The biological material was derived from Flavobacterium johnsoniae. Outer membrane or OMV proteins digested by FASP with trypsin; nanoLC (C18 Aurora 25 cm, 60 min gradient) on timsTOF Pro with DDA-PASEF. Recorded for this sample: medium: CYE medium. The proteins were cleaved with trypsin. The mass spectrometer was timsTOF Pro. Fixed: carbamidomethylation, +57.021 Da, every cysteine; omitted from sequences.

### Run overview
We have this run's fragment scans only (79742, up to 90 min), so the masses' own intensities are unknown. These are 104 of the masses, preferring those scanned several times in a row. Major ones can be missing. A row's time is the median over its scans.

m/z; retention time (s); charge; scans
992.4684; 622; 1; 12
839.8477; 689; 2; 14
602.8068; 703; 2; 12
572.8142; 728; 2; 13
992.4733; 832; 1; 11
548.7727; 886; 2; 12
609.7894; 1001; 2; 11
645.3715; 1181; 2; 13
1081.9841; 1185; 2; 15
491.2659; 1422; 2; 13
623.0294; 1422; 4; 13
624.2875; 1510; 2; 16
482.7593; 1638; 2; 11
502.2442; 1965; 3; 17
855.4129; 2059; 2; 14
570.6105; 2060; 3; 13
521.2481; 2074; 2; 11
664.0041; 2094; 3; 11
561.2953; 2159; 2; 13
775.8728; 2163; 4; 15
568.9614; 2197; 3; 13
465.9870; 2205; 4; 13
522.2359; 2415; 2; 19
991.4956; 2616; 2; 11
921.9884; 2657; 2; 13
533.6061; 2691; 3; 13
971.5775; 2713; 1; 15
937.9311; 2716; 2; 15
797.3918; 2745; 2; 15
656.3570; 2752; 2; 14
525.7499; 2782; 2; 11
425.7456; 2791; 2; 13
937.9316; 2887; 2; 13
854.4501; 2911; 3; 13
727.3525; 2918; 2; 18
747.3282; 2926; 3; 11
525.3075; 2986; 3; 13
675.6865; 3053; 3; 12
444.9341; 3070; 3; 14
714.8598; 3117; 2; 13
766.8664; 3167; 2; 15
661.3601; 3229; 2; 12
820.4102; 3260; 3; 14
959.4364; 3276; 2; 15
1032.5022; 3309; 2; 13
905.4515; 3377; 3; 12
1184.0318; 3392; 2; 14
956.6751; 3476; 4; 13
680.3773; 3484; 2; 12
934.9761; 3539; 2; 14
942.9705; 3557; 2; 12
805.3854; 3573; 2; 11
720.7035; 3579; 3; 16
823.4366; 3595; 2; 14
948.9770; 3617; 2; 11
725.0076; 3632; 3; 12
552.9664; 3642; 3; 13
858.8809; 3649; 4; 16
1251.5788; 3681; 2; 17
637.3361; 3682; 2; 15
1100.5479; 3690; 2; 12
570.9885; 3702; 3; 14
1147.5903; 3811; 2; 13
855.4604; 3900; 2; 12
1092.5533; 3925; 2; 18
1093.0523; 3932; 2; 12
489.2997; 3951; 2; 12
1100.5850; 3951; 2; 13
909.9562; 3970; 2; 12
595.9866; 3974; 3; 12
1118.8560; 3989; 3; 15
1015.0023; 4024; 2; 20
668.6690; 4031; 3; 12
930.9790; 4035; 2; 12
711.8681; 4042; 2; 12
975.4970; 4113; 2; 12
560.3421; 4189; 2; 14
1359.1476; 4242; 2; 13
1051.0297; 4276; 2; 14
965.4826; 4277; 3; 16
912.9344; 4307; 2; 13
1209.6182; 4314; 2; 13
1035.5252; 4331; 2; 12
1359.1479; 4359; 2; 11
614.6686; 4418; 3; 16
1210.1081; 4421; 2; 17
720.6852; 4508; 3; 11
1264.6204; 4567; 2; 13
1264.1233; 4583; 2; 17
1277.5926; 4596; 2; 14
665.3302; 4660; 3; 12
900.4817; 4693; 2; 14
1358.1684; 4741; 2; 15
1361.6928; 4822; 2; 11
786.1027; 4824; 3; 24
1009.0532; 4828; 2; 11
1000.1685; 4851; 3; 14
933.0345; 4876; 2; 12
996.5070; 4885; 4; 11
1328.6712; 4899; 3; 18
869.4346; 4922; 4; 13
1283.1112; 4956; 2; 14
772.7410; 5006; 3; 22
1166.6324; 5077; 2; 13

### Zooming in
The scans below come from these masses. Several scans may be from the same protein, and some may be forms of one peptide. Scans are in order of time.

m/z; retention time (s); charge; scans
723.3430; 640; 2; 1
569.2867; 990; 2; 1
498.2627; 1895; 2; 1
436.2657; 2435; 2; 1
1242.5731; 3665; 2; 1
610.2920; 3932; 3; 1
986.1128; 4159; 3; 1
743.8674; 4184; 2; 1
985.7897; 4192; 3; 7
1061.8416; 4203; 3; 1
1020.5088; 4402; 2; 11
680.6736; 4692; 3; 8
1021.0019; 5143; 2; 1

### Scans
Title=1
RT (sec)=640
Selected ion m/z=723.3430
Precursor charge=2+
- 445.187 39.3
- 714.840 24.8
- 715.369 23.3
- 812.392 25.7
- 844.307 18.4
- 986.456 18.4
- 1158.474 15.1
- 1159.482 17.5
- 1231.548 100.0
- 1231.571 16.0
Ions assigned: 812.392 [y7], 1231.548 [y11], 1158.474 [b11], 714.840 [precursor-NH3++], 1159.482 [b11 M+1]
First choice: LTTTGCQHSGDIR (fairly high, 90%)

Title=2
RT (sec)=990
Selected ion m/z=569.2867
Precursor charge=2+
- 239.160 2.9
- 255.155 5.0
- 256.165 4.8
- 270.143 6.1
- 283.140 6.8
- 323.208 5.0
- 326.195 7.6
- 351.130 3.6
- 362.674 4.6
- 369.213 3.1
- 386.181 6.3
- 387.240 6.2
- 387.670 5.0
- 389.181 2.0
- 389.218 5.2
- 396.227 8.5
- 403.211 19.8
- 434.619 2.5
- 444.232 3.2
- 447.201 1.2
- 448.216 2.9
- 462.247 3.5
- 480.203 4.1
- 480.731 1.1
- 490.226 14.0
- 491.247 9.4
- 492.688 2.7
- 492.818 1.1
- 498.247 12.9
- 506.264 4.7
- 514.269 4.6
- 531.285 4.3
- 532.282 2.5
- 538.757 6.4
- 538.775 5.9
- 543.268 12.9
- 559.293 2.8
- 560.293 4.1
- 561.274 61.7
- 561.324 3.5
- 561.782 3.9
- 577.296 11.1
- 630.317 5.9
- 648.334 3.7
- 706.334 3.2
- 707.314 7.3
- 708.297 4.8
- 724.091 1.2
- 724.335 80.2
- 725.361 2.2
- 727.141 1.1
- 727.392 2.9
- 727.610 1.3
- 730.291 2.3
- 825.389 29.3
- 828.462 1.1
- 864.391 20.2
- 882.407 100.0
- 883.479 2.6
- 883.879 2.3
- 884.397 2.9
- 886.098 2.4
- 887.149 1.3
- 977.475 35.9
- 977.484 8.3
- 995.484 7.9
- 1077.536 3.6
Ions assigned: 403.211 [y3], 561.274 [y5], 724.335 [y6], 362.674 [y6++], 825.389 [y7], 882.407 [y8], 995.484 [y9], 498.247 [y9++], 256.165 [b3], 577.296 [b6], 648.334 [b7], 386.181 [y3-NH3], 543.268 [y5-H2O], 706.334 [y6-H2O], 707.314 [y6-NH3], 864.391 [y8-H2O], 977.484 [y9-H2O], 396.227 [b5-H2O], 559.293 [b6-H2O], 630.317 [b7-H2O]
First choice: AALGTYASNNR (high, 99%)

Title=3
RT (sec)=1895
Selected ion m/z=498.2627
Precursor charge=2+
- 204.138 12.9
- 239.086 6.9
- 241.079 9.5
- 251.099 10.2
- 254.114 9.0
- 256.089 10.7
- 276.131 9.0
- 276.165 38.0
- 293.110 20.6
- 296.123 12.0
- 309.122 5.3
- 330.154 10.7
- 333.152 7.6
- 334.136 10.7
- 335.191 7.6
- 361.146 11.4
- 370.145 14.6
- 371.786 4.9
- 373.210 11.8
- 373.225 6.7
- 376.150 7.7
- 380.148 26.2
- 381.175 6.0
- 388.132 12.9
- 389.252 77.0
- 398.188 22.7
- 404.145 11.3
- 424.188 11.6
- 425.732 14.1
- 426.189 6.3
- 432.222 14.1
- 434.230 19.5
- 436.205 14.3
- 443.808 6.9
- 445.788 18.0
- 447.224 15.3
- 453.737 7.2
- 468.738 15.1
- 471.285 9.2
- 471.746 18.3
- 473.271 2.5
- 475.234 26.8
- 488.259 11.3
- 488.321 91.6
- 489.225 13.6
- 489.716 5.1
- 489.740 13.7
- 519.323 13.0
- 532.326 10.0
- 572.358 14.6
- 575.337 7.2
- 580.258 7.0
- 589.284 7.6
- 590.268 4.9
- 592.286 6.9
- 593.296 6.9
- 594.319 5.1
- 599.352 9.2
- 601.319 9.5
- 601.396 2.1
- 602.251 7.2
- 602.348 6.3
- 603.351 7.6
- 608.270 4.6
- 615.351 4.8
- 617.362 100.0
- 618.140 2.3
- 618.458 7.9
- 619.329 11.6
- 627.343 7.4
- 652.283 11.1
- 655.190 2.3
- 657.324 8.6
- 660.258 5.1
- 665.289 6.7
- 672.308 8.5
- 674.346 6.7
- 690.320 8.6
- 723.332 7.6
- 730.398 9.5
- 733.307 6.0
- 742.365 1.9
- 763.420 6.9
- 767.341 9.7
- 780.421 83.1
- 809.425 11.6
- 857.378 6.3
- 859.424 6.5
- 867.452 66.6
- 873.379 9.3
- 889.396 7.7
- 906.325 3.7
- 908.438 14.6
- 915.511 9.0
Ions assigned: 276.165 [y2], 389.252 [y3], 488.321 [y4], 617.362 [y5], 780.421 [y6], 867.452 [y7], 434.230 [y7++], 471.285 [y4-NH3], 599.352 [y5-H2O], 361.146 [b4-H2O], 489.740 [precursor-NH3++]
First choice: GASYEVLTR (high, 99%)

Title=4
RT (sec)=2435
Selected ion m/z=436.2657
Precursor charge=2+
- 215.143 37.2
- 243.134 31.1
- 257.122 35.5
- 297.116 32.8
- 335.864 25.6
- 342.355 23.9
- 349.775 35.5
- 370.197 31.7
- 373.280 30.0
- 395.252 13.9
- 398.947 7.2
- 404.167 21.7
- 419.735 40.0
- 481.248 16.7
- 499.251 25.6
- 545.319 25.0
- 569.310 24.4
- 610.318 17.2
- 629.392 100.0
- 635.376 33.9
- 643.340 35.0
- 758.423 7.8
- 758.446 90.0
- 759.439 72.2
Ions assigned: 373.280 [y3], 629.392 [y6], 758.446 [y7], 243.134 [b2], 499.251 [b5], 257.122 [int. ANA]
First choice: IEANALLK (low, 45%)

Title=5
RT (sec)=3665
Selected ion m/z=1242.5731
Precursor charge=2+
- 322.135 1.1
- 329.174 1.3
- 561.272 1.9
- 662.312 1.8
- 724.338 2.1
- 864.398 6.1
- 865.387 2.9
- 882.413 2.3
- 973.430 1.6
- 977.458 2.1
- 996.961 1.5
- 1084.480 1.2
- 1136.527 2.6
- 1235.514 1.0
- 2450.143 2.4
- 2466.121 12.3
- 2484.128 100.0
Ions assigned: 561.272 [y5], 724.338 [y6], 882.413 [y8], 662.312 [b6], 864.398 [y8-H2O], 865.387 [y8-NH3], 973.430 [b9-NH3], 2484.128 [precursor]
First choice: TNIFADDNVS[Dehydrated]SSNAALGTYASNNR (very low, 10%); else TNIFADDNVSS[Dehydrated]SNAALGTYASNNR (very low, 10%); else TNIFADDNVSSS[Dehydrated]NAALGTYASNNR (very low, 10%); else TNIFADDNVSSSNAALGT[Dehydrated]YASNNR (very low, 5%)
The site of the modification is ambiguous.

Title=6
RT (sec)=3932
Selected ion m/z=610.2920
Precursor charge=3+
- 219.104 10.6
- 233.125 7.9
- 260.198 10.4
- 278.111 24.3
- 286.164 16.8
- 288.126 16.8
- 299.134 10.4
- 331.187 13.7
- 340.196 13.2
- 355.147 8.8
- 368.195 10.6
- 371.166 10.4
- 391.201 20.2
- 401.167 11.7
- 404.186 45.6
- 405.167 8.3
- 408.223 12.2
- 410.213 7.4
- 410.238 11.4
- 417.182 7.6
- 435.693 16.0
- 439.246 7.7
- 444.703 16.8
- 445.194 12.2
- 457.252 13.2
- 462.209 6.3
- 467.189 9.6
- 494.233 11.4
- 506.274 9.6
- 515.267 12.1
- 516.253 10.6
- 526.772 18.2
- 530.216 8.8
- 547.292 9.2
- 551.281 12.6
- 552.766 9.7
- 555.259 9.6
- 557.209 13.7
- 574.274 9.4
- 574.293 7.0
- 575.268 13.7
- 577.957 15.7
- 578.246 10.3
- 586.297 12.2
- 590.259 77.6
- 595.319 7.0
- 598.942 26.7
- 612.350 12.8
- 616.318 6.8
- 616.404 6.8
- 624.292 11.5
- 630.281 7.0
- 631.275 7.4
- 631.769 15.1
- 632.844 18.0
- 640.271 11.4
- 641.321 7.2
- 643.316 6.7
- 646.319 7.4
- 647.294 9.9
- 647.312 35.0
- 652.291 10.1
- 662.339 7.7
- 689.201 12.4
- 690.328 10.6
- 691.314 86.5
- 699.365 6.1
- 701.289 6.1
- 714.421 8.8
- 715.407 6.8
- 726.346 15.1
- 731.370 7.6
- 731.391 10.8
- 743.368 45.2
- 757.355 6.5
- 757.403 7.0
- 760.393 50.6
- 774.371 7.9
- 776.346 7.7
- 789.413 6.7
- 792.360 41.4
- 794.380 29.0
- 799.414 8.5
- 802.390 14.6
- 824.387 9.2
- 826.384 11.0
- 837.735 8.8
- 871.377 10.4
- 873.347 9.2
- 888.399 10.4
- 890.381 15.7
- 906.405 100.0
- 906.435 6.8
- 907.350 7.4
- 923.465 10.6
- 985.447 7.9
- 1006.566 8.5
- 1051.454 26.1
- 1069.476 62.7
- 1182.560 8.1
Ions assigned: 404.186 [y3], 590.259 [y4], 691.314 [y5], 792.360 [y6], 906.405 [y7], 1069.476 [y8], 1182.560 [y9], 647.312 [b6], 760.393 [b7], 923.465 [b8], 888.399 [y7-H2O], 444.703 [y7-H2O++], 445.194 [y7-NH3++], 1051.454 [y8-H2O], 417.182 [b4-NH3], 515.267 [b5-H2O], 516.253 [b5-NH3], 630.281 [b6-NH3], 743.368 [b7-NH3], 906.435 [b8-NH3], 278.111 [int. YN]
First choice: FNATVNLYNTTWNDR (high, 99%)

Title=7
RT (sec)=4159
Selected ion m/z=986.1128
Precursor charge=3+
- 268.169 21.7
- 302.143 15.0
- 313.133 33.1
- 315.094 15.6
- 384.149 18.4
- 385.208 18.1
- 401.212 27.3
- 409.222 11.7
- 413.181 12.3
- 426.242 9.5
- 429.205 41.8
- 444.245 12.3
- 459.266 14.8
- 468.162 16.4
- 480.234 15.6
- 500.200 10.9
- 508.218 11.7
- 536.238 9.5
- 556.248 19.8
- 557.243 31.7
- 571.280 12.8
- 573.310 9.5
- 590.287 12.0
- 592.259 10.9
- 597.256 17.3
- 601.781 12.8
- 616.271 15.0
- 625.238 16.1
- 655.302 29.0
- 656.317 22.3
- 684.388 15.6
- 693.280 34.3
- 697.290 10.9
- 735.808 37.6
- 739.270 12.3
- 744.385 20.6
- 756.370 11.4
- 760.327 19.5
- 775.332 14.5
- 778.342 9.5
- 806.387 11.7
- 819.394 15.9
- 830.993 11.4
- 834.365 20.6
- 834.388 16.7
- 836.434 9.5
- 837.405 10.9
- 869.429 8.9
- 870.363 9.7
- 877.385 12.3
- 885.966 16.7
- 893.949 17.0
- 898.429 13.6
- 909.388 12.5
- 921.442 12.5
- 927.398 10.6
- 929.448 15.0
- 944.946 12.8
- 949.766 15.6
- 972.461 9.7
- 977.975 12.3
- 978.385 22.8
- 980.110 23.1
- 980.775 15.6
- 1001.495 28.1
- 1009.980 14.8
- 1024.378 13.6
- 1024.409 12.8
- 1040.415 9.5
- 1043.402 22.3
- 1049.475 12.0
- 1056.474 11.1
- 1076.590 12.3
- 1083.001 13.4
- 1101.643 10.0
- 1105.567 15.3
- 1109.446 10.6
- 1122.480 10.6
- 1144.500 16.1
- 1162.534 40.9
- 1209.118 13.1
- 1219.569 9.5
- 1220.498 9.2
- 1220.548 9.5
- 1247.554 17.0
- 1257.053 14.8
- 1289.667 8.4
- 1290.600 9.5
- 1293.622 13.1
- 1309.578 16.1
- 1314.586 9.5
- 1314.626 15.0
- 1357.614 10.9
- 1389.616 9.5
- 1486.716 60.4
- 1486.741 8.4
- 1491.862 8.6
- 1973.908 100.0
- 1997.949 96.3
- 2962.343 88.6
Ions assigned: 556.248 [y4], 655.302 [y5], 756.370 [y6], 898.429 [y8], 1162.534 [y10], 1219.569 [y11], 1290.600 [y12], 1486.716 [y14], 1357.614 [y25++], 429.205 [b5], 778.342 [b8], 601.781 [y11-NH3++], 1997.949 [y19-H2O], 597.256 [b7-H2O], 760.327 [b8-H2O], 1122.480 [b11-H2O], 401.212 [a5], 980.110 [precursor-H2O+++]
First choice: GNASVN[Deamidated]AYYQADNTPVAGYTAATVYMDK (medium, 80%)

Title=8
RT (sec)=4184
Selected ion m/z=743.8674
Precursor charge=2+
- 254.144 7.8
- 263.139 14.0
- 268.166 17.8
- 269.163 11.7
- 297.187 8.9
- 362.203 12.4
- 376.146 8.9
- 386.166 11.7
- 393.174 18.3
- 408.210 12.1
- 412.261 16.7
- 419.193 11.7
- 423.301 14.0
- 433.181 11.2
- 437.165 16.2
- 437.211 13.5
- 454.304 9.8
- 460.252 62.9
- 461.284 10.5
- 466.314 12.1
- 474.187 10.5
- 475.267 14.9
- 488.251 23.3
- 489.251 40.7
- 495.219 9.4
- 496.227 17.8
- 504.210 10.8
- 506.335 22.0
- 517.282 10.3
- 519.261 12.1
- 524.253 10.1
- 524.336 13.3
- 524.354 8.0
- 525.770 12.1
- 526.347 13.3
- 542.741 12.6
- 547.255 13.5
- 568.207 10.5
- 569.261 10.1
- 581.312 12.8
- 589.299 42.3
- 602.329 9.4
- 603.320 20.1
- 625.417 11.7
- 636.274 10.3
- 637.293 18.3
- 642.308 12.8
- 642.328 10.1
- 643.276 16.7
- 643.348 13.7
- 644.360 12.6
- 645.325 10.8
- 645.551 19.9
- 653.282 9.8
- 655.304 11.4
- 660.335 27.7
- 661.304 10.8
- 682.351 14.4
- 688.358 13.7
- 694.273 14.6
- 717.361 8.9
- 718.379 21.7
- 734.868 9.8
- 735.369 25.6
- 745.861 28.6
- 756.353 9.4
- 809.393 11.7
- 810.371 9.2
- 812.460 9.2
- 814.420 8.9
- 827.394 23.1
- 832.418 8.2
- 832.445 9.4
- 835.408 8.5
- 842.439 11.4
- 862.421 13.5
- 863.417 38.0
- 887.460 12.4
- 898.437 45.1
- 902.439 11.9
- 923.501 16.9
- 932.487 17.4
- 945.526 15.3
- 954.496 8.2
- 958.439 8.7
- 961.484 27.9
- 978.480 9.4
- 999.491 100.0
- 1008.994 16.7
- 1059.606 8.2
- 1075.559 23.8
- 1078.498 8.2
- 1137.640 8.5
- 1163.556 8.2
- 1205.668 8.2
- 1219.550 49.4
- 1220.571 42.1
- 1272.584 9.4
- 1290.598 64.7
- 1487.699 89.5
Ions assigned: 393.174 [y3], 655.304 [y5], 756.353 [y6], 827.394 [y7], 898.437 [y8], 999.491 [y9], 1219.550 [y11], 1290.598 [y12], 268.166 [b3], 488.251 [b5], 589.299 [b6], 660.335 [b7], 832.418 [b9], 376.146 [y3-NH3], 637.293 [y5-H2O], 809.393 [y7-H2O], 810.371 [y7-NH3], 1272.584 [y12-H2O], 642.328 [b7-H2O], 814.420 [b9-H2O], 460.252 [a5], 734.868 [precursor-H2O++]
First choice: PVAGYTAATVYMDK (high, 99%)

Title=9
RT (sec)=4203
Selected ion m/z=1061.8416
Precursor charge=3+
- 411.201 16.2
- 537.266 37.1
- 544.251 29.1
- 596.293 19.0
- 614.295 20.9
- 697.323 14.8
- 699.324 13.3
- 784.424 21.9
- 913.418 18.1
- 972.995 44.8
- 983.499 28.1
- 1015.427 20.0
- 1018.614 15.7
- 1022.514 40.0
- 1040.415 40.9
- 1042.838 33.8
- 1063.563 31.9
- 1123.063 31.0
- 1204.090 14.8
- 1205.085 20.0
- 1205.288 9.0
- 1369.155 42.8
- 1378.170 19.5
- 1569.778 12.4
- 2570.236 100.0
Ions assigned: 1022.514 [y19++], 1204.090 [y22++], 2570.236 [y23], 1378.170 [y25++], 1042.838 [y29+++], 614.295 [b7], 1369.155 [y25-H2O++], 411.201 [b5-H2O]
First choice: GNASVNAYYQ[Deamidated]ADNTPVAGYTAATVYMDKVK (very low, 35%); else GNASVNAYYQADN[Deamidated]TPVAGYTAATVYMDKVK (very low, 10%); else GNASVNAYYQADNTPVAGYTAATVYMDKVK via the M+1 peak (very low, 5%)

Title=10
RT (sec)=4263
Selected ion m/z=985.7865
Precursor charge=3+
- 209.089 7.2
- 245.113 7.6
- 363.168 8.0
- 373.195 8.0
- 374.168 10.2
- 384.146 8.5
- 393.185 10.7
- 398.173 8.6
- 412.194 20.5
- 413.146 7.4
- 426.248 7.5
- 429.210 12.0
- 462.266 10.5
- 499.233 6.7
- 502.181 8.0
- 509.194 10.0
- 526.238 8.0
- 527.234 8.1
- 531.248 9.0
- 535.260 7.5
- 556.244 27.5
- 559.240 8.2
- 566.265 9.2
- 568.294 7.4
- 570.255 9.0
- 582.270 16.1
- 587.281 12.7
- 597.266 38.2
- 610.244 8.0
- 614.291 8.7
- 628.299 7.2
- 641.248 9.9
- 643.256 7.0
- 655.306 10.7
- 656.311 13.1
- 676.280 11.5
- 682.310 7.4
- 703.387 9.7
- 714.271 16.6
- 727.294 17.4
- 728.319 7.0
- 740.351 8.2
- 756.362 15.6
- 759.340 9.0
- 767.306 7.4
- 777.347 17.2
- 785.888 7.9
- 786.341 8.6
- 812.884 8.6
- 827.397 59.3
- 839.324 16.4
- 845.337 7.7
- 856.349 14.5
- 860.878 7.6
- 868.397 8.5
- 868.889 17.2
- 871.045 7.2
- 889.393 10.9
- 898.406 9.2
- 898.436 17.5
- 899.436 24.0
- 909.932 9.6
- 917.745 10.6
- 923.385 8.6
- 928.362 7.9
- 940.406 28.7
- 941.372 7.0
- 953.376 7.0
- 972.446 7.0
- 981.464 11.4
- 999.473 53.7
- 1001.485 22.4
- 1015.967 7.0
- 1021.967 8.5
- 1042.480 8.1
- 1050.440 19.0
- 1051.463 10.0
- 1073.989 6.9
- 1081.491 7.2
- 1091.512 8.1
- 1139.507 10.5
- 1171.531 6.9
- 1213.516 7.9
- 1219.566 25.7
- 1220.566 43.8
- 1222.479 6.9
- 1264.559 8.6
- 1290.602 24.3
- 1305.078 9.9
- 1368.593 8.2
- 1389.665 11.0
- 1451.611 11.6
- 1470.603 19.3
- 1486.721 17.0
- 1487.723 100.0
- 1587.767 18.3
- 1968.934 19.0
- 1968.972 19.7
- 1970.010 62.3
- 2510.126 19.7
Relative to scan 8, this peptide measures about 1468.62 Da heavier. The peaks in common include scan 8's y5, y6, y7, y8, y9, y11 and y12.
Ions assigned: 393.185 [y3], 556.244 [y4], 655.306 [y5], 756.362 [y6], 827.397 [y7], 898.436 [y8], 999.473 [y9], 1219.566 [y11], 1290.602 [y12], 1389.665 [y13], 1486.721 [y14], 1587.767 [y15], 1171.531 [y21++], 429.210 [b5], 614.291 [b7], 777.347 [b8], 940.406 [b9], 1139.507 [b11], 1368.593 [b13], 245.113 [y2-NH3], 981.464 [y9-H2O], 785.888 [y15-NH3++], 1081.491 [y20-NH3++], 2510.126 [y23-NH3], 1305.078 [y24-NH3++], 597.266 [b7-NH3], 759.340 [b8-H2O], 923.385 [b9-NH3], 1051.463 [b10-NH3], 1451.611 [b14-H2O], 363.168 [int. YQA], 398.173 [int. AYY]
First choice: GNASVNAYYQADNTPVAGYTAATVYMDK (high, 99%)

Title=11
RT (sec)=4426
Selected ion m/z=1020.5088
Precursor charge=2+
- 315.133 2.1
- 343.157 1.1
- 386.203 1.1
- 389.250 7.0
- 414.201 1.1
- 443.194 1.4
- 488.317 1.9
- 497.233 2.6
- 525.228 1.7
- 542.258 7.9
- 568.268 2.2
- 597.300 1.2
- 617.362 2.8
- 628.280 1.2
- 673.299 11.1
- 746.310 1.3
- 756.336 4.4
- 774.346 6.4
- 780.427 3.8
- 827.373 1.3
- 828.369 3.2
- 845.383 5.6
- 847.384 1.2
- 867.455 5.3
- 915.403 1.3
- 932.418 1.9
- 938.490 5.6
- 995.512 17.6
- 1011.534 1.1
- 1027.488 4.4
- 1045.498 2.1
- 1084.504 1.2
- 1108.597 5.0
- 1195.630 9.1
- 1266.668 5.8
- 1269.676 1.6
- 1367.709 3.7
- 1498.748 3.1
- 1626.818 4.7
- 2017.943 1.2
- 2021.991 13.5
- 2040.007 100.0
Compared with scan 3, the neutral mass is about 1044.49 Da heavier. The peaks in common include scan 3's y3, y4, y5, y6 and y7.
Ions assigned: 389.250 [y3], 488.317 [y4], 617.362 [y5], 780.427 [y6], 867.455 [y7], 938.490 [y8], 995.512 [y9], 1108.597 [y10], 1195.630 [y11], 1266.668 [y12], 1367.709 [y13], 1498.748 [y14], 1626.818 [y15], 343.157 [b4], 414.201 [b5], 542.258 [b6], 673.299 [b7], 774.346 [b8], 845.383 [b9], 932.418 [b10], 1045.498 [b11], 525.228 [b6-NH3], 756.336 [b8-H2O], 827.373 [b9-H2O], 1027.488 [b11-H2O], 1084.504 [b12-H2O], 386.203 [a5], 2040.007 [precursor]
First choice: VGDAAQMTASLGASYEVLTR (high, 99%)

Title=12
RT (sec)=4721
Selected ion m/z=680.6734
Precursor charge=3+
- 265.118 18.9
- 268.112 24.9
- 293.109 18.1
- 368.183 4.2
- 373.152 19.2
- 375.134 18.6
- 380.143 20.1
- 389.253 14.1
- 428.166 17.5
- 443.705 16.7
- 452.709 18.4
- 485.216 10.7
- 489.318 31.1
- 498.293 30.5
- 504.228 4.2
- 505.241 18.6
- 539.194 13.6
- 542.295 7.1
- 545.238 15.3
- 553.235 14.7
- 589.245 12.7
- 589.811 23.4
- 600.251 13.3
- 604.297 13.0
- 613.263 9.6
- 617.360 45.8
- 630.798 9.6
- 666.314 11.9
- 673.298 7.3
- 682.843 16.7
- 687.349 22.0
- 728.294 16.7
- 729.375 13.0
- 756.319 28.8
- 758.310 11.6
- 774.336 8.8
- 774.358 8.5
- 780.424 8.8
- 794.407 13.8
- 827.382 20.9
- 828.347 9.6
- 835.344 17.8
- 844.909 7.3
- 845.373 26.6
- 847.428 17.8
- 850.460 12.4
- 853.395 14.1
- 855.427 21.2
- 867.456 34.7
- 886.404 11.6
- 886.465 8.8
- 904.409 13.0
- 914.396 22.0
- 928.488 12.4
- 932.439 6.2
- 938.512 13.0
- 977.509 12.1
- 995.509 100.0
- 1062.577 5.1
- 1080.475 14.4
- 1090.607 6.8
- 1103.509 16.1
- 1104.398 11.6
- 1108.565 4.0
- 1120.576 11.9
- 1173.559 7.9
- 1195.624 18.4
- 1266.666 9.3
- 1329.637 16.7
The same neutral mass as scan 11, in a different charge state, but 5 min later. The peaks in common include scan 11's b9, y3, y5, y6, y7, y9, y11 and y12.
Ions assigned: 389.253 [y3], 617.360 [y5], 780.424 [y6], 867.456 [y7], 938.512 [y8], 995.509 [y9], 1195.624 [y11], 1266.666 [y12], 673.298 [b7], 774.336 [b8], 845.373 [b9], 1173.559 [b13], 977.509 [y9-H2O], 1090.607 [y10-H2O], 589.811 [y11-NH3++], 756.319 [b8-H2O], 827.382 [b9-H2O], 828.347 [b9-NH3], 914.396 [b10-H2O], 380.143 [int. SYE]
First choice: VGDAAQMTASLGASYEVLTR (fairly high, 90%)

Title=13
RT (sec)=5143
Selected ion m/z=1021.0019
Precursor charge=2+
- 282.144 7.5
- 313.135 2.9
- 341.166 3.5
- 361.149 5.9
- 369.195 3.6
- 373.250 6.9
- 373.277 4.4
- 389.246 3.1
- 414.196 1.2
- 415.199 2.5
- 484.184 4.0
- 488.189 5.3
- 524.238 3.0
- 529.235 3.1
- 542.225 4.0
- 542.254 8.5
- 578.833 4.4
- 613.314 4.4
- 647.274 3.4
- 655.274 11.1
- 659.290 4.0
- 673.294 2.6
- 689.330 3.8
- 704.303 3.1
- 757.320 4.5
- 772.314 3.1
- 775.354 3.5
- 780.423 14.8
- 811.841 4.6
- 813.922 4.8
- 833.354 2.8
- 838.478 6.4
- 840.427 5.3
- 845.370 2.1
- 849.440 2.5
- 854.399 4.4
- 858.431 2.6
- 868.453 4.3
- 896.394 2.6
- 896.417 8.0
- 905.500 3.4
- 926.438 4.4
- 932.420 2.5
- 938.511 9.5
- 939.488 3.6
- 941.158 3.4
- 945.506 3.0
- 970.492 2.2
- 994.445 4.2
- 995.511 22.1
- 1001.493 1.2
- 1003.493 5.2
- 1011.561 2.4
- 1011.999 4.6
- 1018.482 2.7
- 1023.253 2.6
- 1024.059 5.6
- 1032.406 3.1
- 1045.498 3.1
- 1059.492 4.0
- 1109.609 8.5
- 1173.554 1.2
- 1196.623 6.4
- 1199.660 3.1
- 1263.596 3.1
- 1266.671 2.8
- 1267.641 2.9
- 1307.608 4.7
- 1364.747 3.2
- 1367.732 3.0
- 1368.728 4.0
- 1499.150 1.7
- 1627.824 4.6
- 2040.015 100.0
Ions assigned: 389.246 [y3], 780.423 [y6], 938.511 [y8], 995.511 [y9], 1266.671 [y12], 1367.732 [y13], 813.922 [y15++], 849.440 [y16++], 414.196 [b5], 542.254 [b6], 673.294 [b7], 845.370 [b9], 932.420 [b10], 1045.498 [b11], 1173.554 [b13], 840.427 [y16-H2O++], 524.238 [b6-H2O], 757.320 [b8-NH3], 1011.999 [precursor-NH3++], 1368.728 [y13 M+1]
First choice: VGDAAQMTASLGASYEVLTR via the M+1 peak (low, 40%)

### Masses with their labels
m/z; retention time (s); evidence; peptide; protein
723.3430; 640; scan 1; LTTTGCQHSGDIR; Prokaryotic RING finger family 4 (A5FAM6)
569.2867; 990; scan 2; AALGTYASNNR; SusC-like TonB-dependent receptor (A5FLZ8)
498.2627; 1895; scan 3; GASYEVLTR; SusC-like TonB-dependent receptor (A5FLZ8)
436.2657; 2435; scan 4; IEANALLK (only a guess); Prokaryotic RING finger family 4 (A5FAM6), if the peptide is right
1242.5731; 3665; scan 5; TNIFADDNVS[Dehydrated]SSNAALGTYASNNR (only a guess); SusC-like TonB-dependent receptor (A5FLZ8), if the peptide is right
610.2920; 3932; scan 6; FNATVNLYNTTWNDR; SusC-like TonB-dependent receptor (A5FLZ8)
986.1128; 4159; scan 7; GNASVN[Deamidated]AYYQADNTPVAGYTAATVYMDK (uncertain); SusC-like TonB-dependent receptor (A5FLZ8), if the peptide is right
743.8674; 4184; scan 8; PVAGYTAATVYMDK; SusC-like TonB-dependent receptor (A5FLZ8)
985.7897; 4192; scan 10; GNASVNAYYQADNTPVAGYTAATVYMDK; SusC-like TonB-dependent receptor (A5FLZ8)
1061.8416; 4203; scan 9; GNASVNAYYQ[Deamidated]ADNTPVAGYTAATVYMDKVK (only a guess); SusC-like TonB-dependent receptor (A5FLZ8), if the peptide is right
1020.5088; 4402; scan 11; VGDAAQMTASLGASYEVLTR; SusC-like TonB-dependent receptor (A5FLZ8)
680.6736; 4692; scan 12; VGDAAQMTASLGASYEVLTR; SusC-like TonB-dependent receptor (A5FLZ8)
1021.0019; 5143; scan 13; VGDAAQMTASLGASYEVLTR via the M+1 peak (only a guess); SusC-like TonB-dependent receptor (A5FLZ8), if the peptide is right

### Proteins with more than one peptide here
- Scans 2, 3, 6, 8, 10, 11 and 12: 6 peptides of SusC-like TonB-dependent receptor (Fjoh_0736, A5FLZ8). These scans cover residues 693-707, 766-793, 796-815 and 905-915 of its 942 residues. Scans 5, 7, 9 and 13 may belong here too.